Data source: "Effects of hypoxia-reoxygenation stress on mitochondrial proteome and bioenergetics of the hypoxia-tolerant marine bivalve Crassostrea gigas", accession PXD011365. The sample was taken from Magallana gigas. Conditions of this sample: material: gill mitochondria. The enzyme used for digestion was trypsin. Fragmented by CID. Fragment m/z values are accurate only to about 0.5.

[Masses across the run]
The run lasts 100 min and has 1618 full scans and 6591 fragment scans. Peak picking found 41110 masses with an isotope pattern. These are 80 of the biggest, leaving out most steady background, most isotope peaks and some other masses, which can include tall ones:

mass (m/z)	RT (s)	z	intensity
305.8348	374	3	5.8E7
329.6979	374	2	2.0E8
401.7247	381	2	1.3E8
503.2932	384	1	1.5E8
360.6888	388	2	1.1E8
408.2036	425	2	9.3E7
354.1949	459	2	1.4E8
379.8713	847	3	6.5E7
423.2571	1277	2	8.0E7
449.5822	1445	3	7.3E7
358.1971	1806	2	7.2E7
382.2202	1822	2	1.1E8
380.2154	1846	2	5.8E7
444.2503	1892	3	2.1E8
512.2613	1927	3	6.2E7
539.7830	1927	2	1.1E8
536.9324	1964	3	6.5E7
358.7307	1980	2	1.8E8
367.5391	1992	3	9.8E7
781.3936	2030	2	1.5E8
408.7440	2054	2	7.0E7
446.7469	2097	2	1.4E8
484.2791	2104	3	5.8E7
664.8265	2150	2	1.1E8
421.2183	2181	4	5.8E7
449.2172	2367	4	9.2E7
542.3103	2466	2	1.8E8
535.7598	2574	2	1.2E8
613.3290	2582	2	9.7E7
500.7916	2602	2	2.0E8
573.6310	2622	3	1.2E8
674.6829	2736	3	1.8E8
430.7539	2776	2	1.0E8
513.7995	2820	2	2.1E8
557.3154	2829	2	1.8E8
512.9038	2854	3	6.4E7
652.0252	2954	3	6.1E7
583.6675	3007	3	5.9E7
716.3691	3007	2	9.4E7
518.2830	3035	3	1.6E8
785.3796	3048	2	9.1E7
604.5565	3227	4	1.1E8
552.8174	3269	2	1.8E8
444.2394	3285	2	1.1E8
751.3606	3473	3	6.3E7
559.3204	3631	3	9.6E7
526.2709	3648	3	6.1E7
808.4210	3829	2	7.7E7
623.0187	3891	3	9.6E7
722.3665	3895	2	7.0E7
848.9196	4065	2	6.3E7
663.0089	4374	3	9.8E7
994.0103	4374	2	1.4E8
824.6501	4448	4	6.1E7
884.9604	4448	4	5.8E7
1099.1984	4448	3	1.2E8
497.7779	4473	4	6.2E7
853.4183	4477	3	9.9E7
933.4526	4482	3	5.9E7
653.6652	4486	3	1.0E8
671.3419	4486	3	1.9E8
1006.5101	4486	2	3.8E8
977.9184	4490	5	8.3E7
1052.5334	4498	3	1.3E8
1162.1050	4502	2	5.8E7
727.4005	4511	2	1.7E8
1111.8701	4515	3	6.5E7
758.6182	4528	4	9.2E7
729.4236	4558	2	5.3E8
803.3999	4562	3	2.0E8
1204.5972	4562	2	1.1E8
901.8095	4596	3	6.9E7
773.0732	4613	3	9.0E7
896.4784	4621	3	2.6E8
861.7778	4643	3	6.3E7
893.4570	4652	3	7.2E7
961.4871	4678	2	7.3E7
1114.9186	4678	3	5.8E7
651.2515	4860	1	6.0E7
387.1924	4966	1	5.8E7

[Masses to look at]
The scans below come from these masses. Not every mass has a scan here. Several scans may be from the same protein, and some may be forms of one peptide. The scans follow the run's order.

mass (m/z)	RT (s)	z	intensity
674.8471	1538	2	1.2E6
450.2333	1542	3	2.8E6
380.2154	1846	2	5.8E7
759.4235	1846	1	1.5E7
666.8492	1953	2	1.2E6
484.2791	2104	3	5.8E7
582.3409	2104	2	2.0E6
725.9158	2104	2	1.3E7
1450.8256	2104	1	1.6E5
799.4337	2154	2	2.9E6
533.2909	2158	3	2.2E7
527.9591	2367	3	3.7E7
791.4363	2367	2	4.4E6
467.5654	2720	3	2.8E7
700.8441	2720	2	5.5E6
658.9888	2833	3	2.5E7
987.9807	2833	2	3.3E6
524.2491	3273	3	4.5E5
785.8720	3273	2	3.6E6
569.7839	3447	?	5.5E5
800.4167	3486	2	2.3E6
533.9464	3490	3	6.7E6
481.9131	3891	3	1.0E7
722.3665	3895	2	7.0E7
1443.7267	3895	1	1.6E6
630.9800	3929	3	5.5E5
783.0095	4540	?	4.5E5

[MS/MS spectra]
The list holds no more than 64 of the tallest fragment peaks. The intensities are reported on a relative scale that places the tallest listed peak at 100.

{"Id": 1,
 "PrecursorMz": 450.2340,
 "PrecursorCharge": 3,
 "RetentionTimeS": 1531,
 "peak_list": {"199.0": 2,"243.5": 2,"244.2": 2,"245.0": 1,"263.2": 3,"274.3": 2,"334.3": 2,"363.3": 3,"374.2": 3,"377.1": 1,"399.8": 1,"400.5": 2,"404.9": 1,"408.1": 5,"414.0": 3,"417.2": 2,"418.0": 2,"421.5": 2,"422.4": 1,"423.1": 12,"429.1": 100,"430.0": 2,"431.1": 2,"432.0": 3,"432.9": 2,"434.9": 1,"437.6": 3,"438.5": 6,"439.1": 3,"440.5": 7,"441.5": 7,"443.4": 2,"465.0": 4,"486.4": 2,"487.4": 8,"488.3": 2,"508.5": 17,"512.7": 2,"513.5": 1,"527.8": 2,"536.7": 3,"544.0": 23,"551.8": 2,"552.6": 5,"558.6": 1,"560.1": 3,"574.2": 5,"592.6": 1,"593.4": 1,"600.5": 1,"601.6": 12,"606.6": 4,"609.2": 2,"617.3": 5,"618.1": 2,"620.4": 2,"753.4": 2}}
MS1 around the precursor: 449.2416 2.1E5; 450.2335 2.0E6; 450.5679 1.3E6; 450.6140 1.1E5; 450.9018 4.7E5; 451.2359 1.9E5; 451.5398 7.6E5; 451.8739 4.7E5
Candidate sequences: {"M(ox)DASERGVLLNK": "99%"}
Protein: aldehyde dehydrogenase (NAD(+)) (CGI_10012671, K1QNT7, Magallana gigas)
Assignments:
544.0,y10 2+
508.5,y9 2+
423.1,b8-H2O 2+ or b8-NH3 2+
601.6,y11 2+
487.4,y4
465.0,y8 2+
374.2,y3
263.2,b2
432.0,b8 2+
400.5,y7 2+
334.3,b3
488.3,y4 13C

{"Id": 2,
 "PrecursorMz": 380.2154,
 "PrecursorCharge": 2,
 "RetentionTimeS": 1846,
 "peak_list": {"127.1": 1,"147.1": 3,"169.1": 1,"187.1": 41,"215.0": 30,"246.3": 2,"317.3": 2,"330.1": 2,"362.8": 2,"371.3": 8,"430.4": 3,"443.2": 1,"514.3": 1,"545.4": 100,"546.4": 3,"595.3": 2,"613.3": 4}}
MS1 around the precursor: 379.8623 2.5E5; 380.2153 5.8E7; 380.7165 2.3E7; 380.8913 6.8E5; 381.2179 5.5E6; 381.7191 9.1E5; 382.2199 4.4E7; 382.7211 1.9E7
Candidate sequences: {"DVDLAVK": "98%"}
Protein: aldehyde dehydrogenase (NAD(+)) (CGI_10012671, K1QNT7, Magallana gigas)
Assignments:
545.4,y5
187.1,a2
215.0,b2
371.3,precursor-H2O 2+
613.3,b6
147.1,y1
430.4,y4
546.4,y5 13C
317.3,y3
595.3,b6-H2O
330.1,b3
246.3,y2
514.3,b5

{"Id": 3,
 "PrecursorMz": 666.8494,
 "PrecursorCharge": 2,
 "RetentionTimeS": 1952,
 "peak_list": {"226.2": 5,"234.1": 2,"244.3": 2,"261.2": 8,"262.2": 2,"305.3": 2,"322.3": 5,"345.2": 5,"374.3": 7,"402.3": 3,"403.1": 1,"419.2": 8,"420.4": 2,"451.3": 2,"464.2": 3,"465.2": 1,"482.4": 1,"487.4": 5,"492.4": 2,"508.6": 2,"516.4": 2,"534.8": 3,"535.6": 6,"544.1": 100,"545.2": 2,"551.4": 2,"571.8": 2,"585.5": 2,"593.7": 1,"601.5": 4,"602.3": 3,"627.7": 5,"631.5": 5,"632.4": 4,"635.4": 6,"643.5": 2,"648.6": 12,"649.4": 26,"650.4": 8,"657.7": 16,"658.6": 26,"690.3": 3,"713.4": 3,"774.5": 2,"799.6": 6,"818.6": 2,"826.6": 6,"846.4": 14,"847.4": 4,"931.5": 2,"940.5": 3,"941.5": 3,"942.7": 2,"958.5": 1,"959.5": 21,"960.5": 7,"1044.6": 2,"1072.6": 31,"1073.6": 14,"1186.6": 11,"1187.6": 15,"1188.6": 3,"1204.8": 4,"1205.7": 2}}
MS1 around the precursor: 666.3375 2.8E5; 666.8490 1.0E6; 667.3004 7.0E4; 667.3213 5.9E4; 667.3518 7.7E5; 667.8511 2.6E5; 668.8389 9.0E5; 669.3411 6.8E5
Relative to scan 1, the neutral mass is about 16.00 Da lighter. The peaks in common include scan 1's y3, y4, y10 2+ and y11 2+.
Candidate sequences: {"MDASERGVLLNK": "99%"}
Protein: aldehyde dehydrogenase (NAD(+)) (CGI_10012671, K1QNT7, Magallana gigas)
Assignments:
544.1,y10 2+
1072.6,b10
959.5,b9
657.7,precursor-H2O 2+
1073.6,b10 13C
846.4,b8
1186.6,b11
261.2,y2
960.5,b9 13C
374.3,y3
799.6,y7
487.4,y4
322.3,y6 2+
847.4,b8 13C
601.5,y11 2+
941.5,b9-H2O
690.3,b6
643.5,y6
1044.6,a10
942.7,b9-H2O 13C

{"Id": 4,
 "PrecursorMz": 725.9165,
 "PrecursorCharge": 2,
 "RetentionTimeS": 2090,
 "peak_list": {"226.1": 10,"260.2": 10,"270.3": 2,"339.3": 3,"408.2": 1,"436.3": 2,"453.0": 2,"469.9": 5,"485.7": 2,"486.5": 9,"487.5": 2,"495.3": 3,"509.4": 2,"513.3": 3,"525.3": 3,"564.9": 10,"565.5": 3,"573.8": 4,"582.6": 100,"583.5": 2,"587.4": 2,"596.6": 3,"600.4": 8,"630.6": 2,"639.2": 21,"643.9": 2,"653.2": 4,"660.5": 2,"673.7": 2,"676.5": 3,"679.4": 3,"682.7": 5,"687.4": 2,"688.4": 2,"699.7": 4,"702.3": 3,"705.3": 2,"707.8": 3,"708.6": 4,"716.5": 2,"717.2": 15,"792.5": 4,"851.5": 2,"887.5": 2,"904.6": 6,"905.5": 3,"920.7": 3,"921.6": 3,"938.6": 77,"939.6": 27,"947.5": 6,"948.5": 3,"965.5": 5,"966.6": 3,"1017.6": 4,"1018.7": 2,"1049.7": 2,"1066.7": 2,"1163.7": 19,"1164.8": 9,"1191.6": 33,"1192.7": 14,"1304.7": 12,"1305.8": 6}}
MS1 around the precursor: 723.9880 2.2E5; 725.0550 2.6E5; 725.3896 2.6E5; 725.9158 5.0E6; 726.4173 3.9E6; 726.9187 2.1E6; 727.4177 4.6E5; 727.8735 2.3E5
Candidate sequences: {"SSLPQPIKNPEIK": "99%"}
Protein: aldehyde dehydrogenase (NAD(+)) (CGI_10012671, K1QNT7, Magallana gigas)
Assignments:
582.6,y10 2+
938.6,y8
1191.6,b11
939.6,y8 13C
639.2,y11 2+
1163.7,y10
717.2,precursor-H2O 2+
1192.7,b11 13C
1304.7,b12
260.2,y2
486.5,y4
1164.8,y10 13C
600.4,y5
1305.8,b12 13C
947.5,b9-H2O
469.9,y8 2+
965.5,b9
920.7,y8-H2O
966.6,b9 13C
495.3,b5-H2O
513.3,b5
1066.7,y9
851.5,b8
487.5,y4 13C

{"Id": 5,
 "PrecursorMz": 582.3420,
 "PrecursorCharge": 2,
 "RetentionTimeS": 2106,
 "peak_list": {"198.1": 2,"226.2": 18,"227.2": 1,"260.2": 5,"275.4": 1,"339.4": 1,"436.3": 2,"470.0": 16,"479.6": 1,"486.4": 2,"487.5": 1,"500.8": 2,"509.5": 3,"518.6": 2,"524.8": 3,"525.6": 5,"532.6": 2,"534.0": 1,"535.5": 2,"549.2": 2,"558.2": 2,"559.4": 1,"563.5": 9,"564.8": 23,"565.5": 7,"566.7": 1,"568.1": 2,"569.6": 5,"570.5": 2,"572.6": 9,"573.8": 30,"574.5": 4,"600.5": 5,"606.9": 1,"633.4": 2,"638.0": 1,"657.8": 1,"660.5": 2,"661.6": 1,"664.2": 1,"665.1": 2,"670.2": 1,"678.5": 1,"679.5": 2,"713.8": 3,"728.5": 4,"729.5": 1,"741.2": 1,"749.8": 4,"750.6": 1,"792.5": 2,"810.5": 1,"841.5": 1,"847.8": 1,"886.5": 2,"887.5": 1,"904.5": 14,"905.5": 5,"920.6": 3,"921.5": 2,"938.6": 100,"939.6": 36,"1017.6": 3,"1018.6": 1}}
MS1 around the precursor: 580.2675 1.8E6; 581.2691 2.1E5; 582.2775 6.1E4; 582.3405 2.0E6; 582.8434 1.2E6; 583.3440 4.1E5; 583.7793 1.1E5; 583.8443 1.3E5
Relative to scan 4, the neutral mass is about 287.15 Da lighter. The two peak together, so the shorter may have broken off the longer in the ion source. Recurring here: scan 4's y2, y4, y5, y8 and y8 2+. Moved by the same mass: that scan's b5 to 226.2 (b2 here), b11 to 904.5 (b8 here), b12 to 1017.6 (b9 here).
Candidate sequences: {"PQPIKNPEIK": "99%"}
Protein: aldehyde dehydrogenase (NAD(+)) (CGI_10012671, K1QNT7, Magallana gigas)
Assignments:
938.6,y8
939.6,y8 13C
226.2,b2
470.0,y8 2+
904.5,b8
260.2,y2
905.5,b8 13C
600.5,y5
728.5,y6
920.6,y8-H2O
524.8,y9-H2O 2+
1017.6,b9
198.1,a2
486.4,y4
436.3,b4
886.5,b8-H2O
660.5,b6-H2O
921.5,y8-H2O 13C
1018.6,b9 13C
729.5,y6 13C
661.6,b6-H2O 13C

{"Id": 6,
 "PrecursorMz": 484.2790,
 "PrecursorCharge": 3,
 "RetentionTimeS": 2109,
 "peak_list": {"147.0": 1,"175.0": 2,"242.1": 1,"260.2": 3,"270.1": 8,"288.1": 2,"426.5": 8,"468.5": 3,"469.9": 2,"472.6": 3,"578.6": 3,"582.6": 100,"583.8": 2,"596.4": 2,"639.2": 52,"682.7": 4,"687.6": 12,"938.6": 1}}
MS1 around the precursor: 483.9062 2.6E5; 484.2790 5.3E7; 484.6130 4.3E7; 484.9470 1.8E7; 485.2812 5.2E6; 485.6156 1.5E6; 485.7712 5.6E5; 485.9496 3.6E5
Same neutral mass as scan 4, at another charge and at about the same time. The peaks in common include scan 4's y2, y8, y10 2+ and y11 2+.
Candidate sequences: {"SSLPQPIKNPEIK": "99%"}
Protein: aldehyde dehydrogenase (NAD(+)) (CGI_10012671, K1QNT7, Magallana gigas)
Assignments:
582.6,y10 2+
639.2,y11 2+
270.1,b3-H2O
426.5,b8 2+ or y11 3+
682.7,y12 2+
260.2,y2
175.0,b2
288.1,b3
938.6,y8

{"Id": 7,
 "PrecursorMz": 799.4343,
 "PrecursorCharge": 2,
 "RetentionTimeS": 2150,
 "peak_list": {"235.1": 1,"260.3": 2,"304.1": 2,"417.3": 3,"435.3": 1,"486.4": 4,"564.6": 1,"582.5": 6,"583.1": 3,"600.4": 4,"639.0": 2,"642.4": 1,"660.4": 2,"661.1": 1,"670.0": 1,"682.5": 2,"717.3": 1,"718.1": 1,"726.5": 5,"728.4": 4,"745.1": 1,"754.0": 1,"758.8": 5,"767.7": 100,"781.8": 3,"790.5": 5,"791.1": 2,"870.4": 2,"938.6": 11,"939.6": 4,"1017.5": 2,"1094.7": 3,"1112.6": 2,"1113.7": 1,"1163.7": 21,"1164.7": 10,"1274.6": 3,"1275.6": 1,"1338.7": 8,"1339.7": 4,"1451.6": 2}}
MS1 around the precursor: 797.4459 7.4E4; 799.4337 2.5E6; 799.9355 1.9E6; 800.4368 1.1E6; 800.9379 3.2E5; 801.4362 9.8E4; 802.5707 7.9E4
Relative to scan 4, the neutral mass is about 147.04 Da heavier. The peaks in common include that scan's y2, y4, y5, y8 and y10. Moved by the same mass: scan 4's b5 to 660.4 (b6 here), b9 to 1112.6 (b10 here), b11 to 1338.7 (b12 here).
Candidate sequences: {"M(ox)SSLPQPIKNPEIK": "99%"}
Protein: aldehyde dehydrogenase (NAD(+)) (CGI_10012671, K1QNT7, Magallana gigas)
Assignments:
1163.7,y10
938.6,y8
1164.7,y10 13C
1338.7,b12
790.5,precursor-H2O 2+
939.6,y8 13C
728.4,y6
486.4,y4
1339.7,b12 13C
600.4,y5
417.3,b4-H2O
1094.7,b10-H2O
260.3,y2
1112.6,b10
304.1,b3-H2O
660.4,b6
682.5,y12 2+
870.4,b8
235.1,b2
435.3,b4
1113.7,b10 13C

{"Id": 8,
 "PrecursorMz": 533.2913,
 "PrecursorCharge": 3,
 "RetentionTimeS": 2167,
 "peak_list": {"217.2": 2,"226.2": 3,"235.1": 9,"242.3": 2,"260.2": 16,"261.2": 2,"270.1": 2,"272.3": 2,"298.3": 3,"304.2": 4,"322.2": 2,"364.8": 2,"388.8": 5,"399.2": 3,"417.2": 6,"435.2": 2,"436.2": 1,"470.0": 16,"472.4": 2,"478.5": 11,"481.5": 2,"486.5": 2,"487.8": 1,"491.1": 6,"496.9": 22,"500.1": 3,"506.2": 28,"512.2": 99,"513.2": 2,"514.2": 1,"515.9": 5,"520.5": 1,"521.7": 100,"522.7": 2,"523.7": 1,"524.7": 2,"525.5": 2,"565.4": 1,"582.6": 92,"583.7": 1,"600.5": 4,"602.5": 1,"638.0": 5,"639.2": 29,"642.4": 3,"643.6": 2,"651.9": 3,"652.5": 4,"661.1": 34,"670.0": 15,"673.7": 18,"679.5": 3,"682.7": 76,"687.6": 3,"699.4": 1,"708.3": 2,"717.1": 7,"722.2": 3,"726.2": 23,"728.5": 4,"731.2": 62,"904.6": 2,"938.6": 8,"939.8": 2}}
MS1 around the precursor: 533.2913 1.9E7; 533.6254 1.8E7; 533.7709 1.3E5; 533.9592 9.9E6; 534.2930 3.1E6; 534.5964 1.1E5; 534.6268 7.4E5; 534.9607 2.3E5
The same neutral mass as scan 7, at another charge and at about the same time. Shared peaks include scan 7's b2, b4, y2, y5, y6, y8 and y12 2+.
Candidate sequences: {"M(ox)SSLPQPIKNPEIK": "99%"}
Protein: aldehyde dehydrogenase (NAD(+)) (CGI_10012671, K1QNT7, Magallana gigas)
Assignments:
582.6,y10 2+
682.7,y12 2+
661.1,b12-H2O 2+
639.2,y11 2+
726.2,y13 2+
673.7,y12-H2O 2+
470.0,y8 2+
260.2,y2
670.0,b12 2+
235.1,b2
938.6,y8
417.2,b4-H2O
728.5,y6
600.5,y5
304.2,b3-H2O
642.4,b6-H2O
939.8,y8 13C
322.2,b3
435.2,b4
242.3,y2-H2O

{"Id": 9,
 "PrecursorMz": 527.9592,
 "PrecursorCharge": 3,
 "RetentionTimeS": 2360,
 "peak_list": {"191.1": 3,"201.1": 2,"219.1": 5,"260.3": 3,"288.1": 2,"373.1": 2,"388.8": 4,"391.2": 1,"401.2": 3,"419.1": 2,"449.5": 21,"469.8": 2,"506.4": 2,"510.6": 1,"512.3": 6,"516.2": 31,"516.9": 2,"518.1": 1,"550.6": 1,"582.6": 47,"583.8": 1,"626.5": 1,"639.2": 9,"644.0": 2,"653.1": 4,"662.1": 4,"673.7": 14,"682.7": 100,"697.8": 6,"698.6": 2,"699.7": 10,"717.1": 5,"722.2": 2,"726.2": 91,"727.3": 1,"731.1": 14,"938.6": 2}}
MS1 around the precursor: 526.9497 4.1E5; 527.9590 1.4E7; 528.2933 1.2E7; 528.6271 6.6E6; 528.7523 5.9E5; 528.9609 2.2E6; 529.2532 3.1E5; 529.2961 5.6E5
Against scan 8, the neutral mass is about 16.00 Da lighter. The peaks in common include that scan's y2, y8, y10 2+, y11 2+, y12 2+ and y13 2+. Moved by the same mass, divided by the ion's charge: scan 8's b2 to 219.1, b12 2+ to 662.1.
Candidate sequences: {"MSSLPQPIKNPEIK": "99%"}
Protein: aldehyde dehydrogenase (NAD(+)) (CGI_10012671, K1QNT7, Magallana gigas)
Assignments:
682.7,y12 2+
726.2,y13 2+
582.6,y10 2+
516.2,b5
449.5,y12-H2O 3+
673.7,y12-H2O 2+ or y12-NH3 2+
639.2,y11 2+
219.1,b2
662.1,b12 2+
388.8,y10 3+
191.1,a2
260.3,y2
401.2,b4-H2O
288.1,b3-H2O
938.6,y8

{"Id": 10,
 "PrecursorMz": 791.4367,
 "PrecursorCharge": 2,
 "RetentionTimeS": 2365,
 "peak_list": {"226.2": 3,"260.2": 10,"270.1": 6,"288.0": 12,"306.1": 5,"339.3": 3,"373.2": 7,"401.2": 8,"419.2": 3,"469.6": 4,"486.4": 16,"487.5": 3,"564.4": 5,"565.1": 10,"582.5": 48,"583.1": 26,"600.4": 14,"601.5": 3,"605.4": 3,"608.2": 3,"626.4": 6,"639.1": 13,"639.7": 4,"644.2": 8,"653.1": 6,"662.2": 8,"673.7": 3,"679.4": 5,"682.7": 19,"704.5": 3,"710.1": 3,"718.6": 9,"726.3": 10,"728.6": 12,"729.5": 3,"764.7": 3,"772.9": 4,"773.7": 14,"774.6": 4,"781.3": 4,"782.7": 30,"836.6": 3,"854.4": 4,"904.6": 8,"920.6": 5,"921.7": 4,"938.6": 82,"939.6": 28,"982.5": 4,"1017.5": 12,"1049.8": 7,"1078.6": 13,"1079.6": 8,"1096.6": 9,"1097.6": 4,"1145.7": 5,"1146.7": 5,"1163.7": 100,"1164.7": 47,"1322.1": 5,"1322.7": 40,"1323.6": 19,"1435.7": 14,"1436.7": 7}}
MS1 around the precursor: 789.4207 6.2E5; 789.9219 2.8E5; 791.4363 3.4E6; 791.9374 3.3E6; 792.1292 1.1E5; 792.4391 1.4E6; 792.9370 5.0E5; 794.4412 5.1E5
Same neutral mass as scan 9, in a different charge state and at about the same time. Recurring here: scan 9's b12 2+, y2, y8, y10 2+, y11 2+, y12 2+ and y13 2+.
Candidate sequences: {"MSSLPQPIKNPEIK": "99%"}
Protein: aldehyde dehydrogenase (NAD(+)) (CGI_10012671, K1QNT7, Magallana gigas)
Assignments:
1163.7,y10
938.6,y8
582.5,y10 2+
1164.7,y10 13C
1322.7,b12
782.7,precursor-H2O 2+
939.6,y8 13C
1323.6,b12 13C
682.7,y12 2+
486.4,y4
600.4,y5
1435.7,b13
1078.6,b10-H2O
639.1,y11 2+
728.6,y6
288.0,b3-H2O
260.2,y2
726.3,y13 2+
1096.6,b10
718.6,b13 2+
662.2,b12 2+
644.2,b6
401.2,b4-H2O
1436.7,b13 13C
626.4,b6-H2O
920.6,y8-H2O
1146.7,y10-NH3
1145.7,y10-H2O
306.1,b3
1097.6,b10 13C
854.4,b8
982.5,b9
921.7,y8-H2O 13C
836.6,b8-H2O
601.5,y5 13C
487.5,y4 13C
419.2,b4
729.5,y6 13C

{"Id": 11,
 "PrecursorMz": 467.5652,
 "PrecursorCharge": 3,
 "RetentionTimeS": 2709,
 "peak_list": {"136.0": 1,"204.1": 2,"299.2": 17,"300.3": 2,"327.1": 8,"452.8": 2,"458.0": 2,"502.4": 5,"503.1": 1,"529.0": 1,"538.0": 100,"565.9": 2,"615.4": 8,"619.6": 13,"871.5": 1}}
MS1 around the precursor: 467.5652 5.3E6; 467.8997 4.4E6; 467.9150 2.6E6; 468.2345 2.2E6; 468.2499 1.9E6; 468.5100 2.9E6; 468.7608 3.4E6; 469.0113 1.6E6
Candidate sequences: {"YYAGWADKIEGK": "90%"}
Protein: aldehyde dehydrogenase (NAD(+)) (CGI_10012671, K1QNT7, Magallana gigas)
Assignments:
538.0,y10 2+
299.2,a2
619.6,y11 2+
327.1,b2
502.4,y9 2+
204.1,y2

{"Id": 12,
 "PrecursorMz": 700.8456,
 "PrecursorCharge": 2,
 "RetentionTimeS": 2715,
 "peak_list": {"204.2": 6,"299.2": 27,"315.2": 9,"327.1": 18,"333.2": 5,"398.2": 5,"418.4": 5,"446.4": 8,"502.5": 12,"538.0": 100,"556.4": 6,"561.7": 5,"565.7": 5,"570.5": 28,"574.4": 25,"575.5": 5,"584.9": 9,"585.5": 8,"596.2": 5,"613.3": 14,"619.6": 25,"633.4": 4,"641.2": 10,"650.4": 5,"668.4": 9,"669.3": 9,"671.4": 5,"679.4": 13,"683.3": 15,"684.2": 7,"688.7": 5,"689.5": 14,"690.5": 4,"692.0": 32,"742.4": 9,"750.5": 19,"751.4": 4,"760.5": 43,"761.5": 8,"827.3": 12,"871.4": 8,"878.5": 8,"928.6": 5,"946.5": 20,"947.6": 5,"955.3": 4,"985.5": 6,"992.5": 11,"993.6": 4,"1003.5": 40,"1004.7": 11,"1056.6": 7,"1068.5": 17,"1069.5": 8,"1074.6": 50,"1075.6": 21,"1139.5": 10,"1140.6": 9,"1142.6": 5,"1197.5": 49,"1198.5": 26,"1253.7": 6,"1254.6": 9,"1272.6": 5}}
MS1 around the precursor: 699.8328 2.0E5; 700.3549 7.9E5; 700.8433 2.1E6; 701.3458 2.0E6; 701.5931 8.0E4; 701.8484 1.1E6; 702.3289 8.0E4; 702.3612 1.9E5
Same neutral mass as scan 11, in a different charge state and at about the same time. Recurring here: that scan's b2, y2, y9 2+, y10 2+ and y11 2+.
Candidate sequences: {"YYAGWADKIEGK": "99%"}
Protein: aldehyde dehydrogenase (NAD(+)) (CGI_10012671, K1QNT7, Magallana gigas)
Assignments:
538.0,y10 2+
1074.6,y10
1197.5,b10
760.5,y7
1003.5,y9
692.0,precursor-H2O 2+
299.2,a2
1198.5,b10 13C
619.6,y11 2+
574.4,y5
1075.6,y10 13C
946.5,y8
327.1,b2
1068.5,b9
613.3,a5
689.5,y6
827.3,b7
502.5,y9 2+
1004.7,y9 13C
641.2,b5
315.2,y3-H2O
742.4,y7-H2O
1254.6,b11
761.5,y7 13C
446.4,y4
1069.5,b9 13C
1056.6,y10-H2O
985.5,y9-H2O
204.2,y2
556.4,y5-H2O
333.2,y3
398.2,b3
928.6,y8-H2O
575.5,y5 13C
947.6,y8 13C
671.4,y6-H2O
690.5,y6 13C
955.3,b8

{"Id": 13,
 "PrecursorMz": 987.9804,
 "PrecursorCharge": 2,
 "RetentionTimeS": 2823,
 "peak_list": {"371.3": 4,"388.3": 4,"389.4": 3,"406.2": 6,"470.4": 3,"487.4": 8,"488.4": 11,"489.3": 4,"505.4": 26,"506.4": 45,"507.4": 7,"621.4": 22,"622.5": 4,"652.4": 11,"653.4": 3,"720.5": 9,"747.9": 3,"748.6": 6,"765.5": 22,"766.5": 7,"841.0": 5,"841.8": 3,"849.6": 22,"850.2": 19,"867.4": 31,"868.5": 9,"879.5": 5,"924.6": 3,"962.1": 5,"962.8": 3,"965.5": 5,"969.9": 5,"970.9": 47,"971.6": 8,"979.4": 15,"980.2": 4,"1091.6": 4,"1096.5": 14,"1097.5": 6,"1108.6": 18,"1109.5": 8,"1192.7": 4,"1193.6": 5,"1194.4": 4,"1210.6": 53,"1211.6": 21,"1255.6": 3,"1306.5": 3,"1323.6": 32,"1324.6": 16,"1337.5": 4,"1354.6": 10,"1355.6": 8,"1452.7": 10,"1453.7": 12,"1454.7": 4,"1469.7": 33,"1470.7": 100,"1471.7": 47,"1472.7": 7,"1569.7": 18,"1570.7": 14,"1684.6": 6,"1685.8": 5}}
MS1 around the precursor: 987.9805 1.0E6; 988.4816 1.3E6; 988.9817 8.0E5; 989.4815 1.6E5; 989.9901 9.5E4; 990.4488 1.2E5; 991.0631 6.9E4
Candidate sequences: {"YNKVFINNDFVDSQSGK": "99%"}
Protein: aldehyde dehydrogenase (NAD(+)) (CGI_10012671, K1QNT7, Magallana gigas)
Assignments:
1470.7,y13
1210.6,y11
1471.7,y13 13C
506.4,y5
1469.7,b12
1323.6,y12
867.4,y8
505.4,b4
765.5,b6
621.4,y6
849.6,y15 2+
1211.6,y11 13C
1569.7,y14
1108.6,b9
1324.6,y12 13C
1570.7,y14 13C
1096.5,y10
1453.7,y13-NH3
652.4,b5
1354.6,b11
1452.7,b12-NH3 or y13-H2O
868.5,y8 13C
720.5,y7
1355.6,b11 13C
1109.5,b9 13C
487.4,b4-H2O
766.5,b6 13C
507.4,y5 13C
748.6,b6-NH3
406.2,b3
1097.5,y10 13C
1193.6,y11-NH3
879.5,b7
1091.6,b9-NH3
1194.4,y11-NH3 13C
1454.7,y13-NH3 13C
388.3,b3-H2O
622.5,y6 13C
1306.5,y12-NH3
653.4,b5 13C
1255.6,b10

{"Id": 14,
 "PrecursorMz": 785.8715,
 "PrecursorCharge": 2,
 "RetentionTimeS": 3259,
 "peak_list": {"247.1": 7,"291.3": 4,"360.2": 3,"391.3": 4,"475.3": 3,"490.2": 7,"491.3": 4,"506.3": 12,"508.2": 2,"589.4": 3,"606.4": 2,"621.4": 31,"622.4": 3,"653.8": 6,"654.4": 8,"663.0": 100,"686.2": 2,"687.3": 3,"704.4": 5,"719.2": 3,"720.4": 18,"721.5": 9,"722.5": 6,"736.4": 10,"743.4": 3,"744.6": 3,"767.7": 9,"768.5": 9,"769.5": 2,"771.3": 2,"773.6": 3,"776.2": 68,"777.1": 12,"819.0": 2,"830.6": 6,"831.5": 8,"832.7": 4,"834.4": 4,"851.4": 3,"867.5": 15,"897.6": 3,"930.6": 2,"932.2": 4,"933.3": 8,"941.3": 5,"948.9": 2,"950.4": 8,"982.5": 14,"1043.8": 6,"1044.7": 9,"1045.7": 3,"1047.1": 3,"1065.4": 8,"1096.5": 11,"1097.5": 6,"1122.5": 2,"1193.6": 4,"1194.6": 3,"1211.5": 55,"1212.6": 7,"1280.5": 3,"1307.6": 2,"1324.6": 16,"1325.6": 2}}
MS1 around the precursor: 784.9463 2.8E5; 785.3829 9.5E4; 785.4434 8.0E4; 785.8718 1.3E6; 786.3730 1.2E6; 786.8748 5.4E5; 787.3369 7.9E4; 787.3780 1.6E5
Against scan 13, the neutral mass is about 404.22 Da lighter. Shared peaks include that scan's y5, y6, y7, y8 and y10. Shifted by that mass: that scan's b7 to 475.3 (b4 here), b9 to 704.4 (b6 here), b10 to 851.4 (b7 here), b11 to 950.4 (b8 here), b12 to 1065.4 (b9 here).
Candidate sequences: {"VFIN(deam)NDFVDSQSGK": "90%", "VFINN(deam)DFVDSQSGK": "10%"}
The doubt is over which residue is modified.
Protein: aldehyde dehydrogenase (NAD(+)) (CGI_10012671, K1QNT7, Magallana gigas)
Assignments for the leading candidate:
663.0,y12 2+
1211.5,y11
621.4,y6
720.4,y7
1324.6,y12
867.5,y8
982.5,y9
506.3,y5
1096.5,y10
736.4,y13 2+
721.5,y7 13C
1065.4,b9
933.3,b8-NH3
950.4,b8
1212.6,y11 13C
247.1,b2
1097.5,y10 13C
704.4,b6
1193.6,y11-H2O
834.4,b7-NH3
291.3,y3
589.4,b5
1280.5,b11
851.4,b7
622.4,y6 13C
687.3,b6-NH3
360.2,b3
475.3,b4
686.2,b6-H2O
1307.6,y12-NH3
1325.6,y12 13C
606.4,y11 2+

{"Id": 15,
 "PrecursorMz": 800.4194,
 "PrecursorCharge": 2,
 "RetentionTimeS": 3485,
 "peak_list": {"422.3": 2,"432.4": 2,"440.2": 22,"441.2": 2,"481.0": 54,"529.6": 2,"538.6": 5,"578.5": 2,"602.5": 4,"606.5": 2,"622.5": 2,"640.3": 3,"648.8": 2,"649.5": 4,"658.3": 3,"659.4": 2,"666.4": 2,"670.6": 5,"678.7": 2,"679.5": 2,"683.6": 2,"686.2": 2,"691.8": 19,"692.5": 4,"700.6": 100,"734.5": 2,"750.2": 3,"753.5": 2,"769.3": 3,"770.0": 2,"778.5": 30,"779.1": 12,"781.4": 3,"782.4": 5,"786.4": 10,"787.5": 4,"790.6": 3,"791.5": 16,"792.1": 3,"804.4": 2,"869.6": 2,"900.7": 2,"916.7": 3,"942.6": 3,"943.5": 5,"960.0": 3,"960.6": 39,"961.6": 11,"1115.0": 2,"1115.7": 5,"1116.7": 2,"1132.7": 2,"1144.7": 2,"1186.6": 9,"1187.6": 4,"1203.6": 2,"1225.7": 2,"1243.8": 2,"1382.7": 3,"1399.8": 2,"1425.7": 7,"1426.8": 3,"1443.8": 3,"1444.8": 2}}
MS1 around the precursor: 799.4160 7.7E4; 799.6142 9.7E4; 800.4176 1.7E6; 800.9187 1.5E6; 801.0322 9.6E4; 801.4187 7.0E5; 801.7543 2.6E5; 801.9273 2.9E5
Candidate sequences: {"TVPVAGDFFAYTRR": "99%"}
Protein: aldehyde dehydrogenase (NAD(+)) (CGI_10012671, K1QNT7, Magallana gigas)
Assignments:
700.6,y12 2+
481.0,y7 2+
960.6,y7
440.2,a5
691.8,y12-H2O 2+ or y12-NH3 2+
791.5,precursor-H2O 2+
961.6,y7 13C
1186.6,y10-NH3
1425.7,b13
1115.7,y9-NH3
943.5,y7-NH3
602.5,y10 2+
649.5,y5-NH3
1187.6,y10-NH3 13C
1382.7,y12-NH3
942.6,y7-H2O
640.3,b7
1426.8,b13 13C
769.3,b8-H2O
750.2,y13 2+
666.4,y5
1203.6,y10
1399.8,y12
1116.7,y9-NH3 13C
432.4,y3

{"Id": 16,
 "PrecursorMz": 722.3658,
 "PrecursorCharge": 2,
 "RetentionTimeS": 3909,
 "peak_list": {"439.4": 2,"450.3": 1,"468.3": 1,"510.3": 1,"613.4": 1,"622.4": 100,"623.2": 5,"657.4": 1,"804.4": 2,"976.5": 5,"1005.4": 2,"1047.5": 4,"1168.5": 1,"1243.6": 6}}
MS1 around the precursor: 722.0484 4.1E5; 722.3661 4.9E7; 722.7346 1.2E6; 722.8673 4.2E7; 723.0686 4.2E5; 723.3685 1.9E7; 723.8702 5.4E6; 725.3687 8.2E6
Relative to scan 15, the neutral mass is about 156.11 Da lighter. Shifted by that mass: scan 15's y5 to 510.3 (y4 here), y10 to 1047.5 (y9 here), y12 to 1243.6 (y11 here).
Candidate sequences: {"TVPVAGDFFAYTR": "99%"}
Protein: aldehyde dehydrogenase (NAD(+)) (CGI_10012671, K1QNT7, Magallana gigas)
Assignments:
622.4,y11 2+ or b7-H2O
1243.6,y11
976.5,y8
1047.5,y9
468.3,b5
510.3,y4
657.4,y5
450.3,b5-H2O
1168.5,b11

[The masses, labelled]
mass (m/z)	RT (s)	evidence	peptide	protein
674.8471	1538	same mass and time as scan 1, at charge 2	M(ox)DASERGVLLNK	aldehyde dehydrogenase (NAD(+)) (K1QNT7)
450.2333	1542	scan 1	M(ox)DASERGVLLNK	aldehyde dehydrogenase (NAD(+)) (K1QNT7)
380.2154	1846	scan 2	DVDLAVK	aldehyde dehydrogenase (NAD(+)) (K1QNT7)
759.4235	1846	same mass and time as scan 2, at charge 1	DVDLAVK	aldehyde dehydrogenase (NAD(+)) (K1QNT7)
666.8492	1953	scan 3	MDASERGVLLNK	aldehyde dehydrogenase (NAD(+)) (K1QNT7)
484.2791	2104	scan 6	SSLPQPIKNPEIK	aldehyde dehydrogenase (NAD(+)) (K1QNT7)
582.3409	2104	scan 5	PQPIKNPEIK	aldehyde dehydrogenase (NAD(+)) (K1QNT7)
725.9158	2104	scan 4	SSLPQPIKNPEIK	aldehyde dehydrogenase (NAD(+)) (K1QNT7)
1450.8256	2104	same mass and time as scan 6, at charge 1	SSLPQPIKNPEIK	aldehyde dehydrogenase (NAD(+)) (K1QNT7)
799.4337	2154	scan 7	M(ox)SSLPQPIKNPEIK	aldehyde dehydrogenase (NAD(+)) (K1QNT7)
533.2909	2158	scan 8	M(ox)SSLPQPIKNPEIK	aldehyde dehydrogenase (NAD(+)) (K1QNT7)
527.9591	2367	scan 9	MSSLPQPIKNPEIK	aldehyde dehydrogenase (NAD(+)) (K1QNT7)
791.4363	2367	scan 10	MSSLPQPIKNPEIK	aldehyde dehydrogenase (NAD(+)) (K1QNT7)
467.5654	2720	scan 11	YYAGWADKIEGK	aldehyde dehydrogenase (NAD(+)) (K1QNT7)
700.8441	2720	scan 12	YYAGWADKIEGK	aldehyde dehydrogenase (NAD(+)) (K1QNT7)
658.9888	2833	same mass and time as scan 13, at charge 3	YNKVFINNDFVDSQSGK	aldehyde dehydrogenase (NAD(+)) (K1QNT7)
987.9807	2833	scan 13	YNKVFINNDFVDSQSGK	aldehyde dehydrogenase (NAD(+)) (K1QNT7)
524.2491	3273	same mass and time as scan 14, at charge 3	VFIN(deam)NDFVDSQSGK (site uncertain)	aldehyde dehydrogenase (NAD(+)) (K1QNT7)
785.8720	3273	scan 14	VFIN(deam)NDFVDSQSGK (site uncertain)	aldehyde dehydrogenase (NAD(+)) (K1QNT7)
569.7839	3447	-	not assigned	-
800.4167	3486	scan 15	TVPVAGDFFAYTRR	aldehyde dehydrogenase (NAD(+)) (K1QNT7)
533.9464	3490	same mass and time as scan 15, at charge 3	TVPVAGDFFAYTRR	aldehyde dehydrogenase (NAD(+)) (K1QNT7)
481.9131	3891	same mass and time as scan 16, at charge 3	TVPVAGDFFAYTR	aldehyde dehydrogenase (NAD(+)) (K1QNT7)
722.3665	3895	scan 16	TVPVAGDFFAYTR	aldehyde dehydrogenase (NAD(+)) (K1QNT7)
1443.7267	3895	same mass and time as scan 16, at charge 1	TVPVAGDFFAYTR	aldehyde dehydrogenase (NAD(+)) (K1QNT7)
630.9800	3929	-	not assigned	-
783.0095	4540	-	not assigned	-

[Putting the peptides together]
- Scans 1, 2, 3, 4, 5, 6, 7, 8, 9, 10, 11, 12, 13, 14, 15 and 16: 10 peptides of aldehyde dehydrogenase (NAD(+)) (CGI_10012671, K1QNT7, Magallana gigas). These scans cover residues 24-54, 77-83, 98-109 and 150-175 of its 519 residues.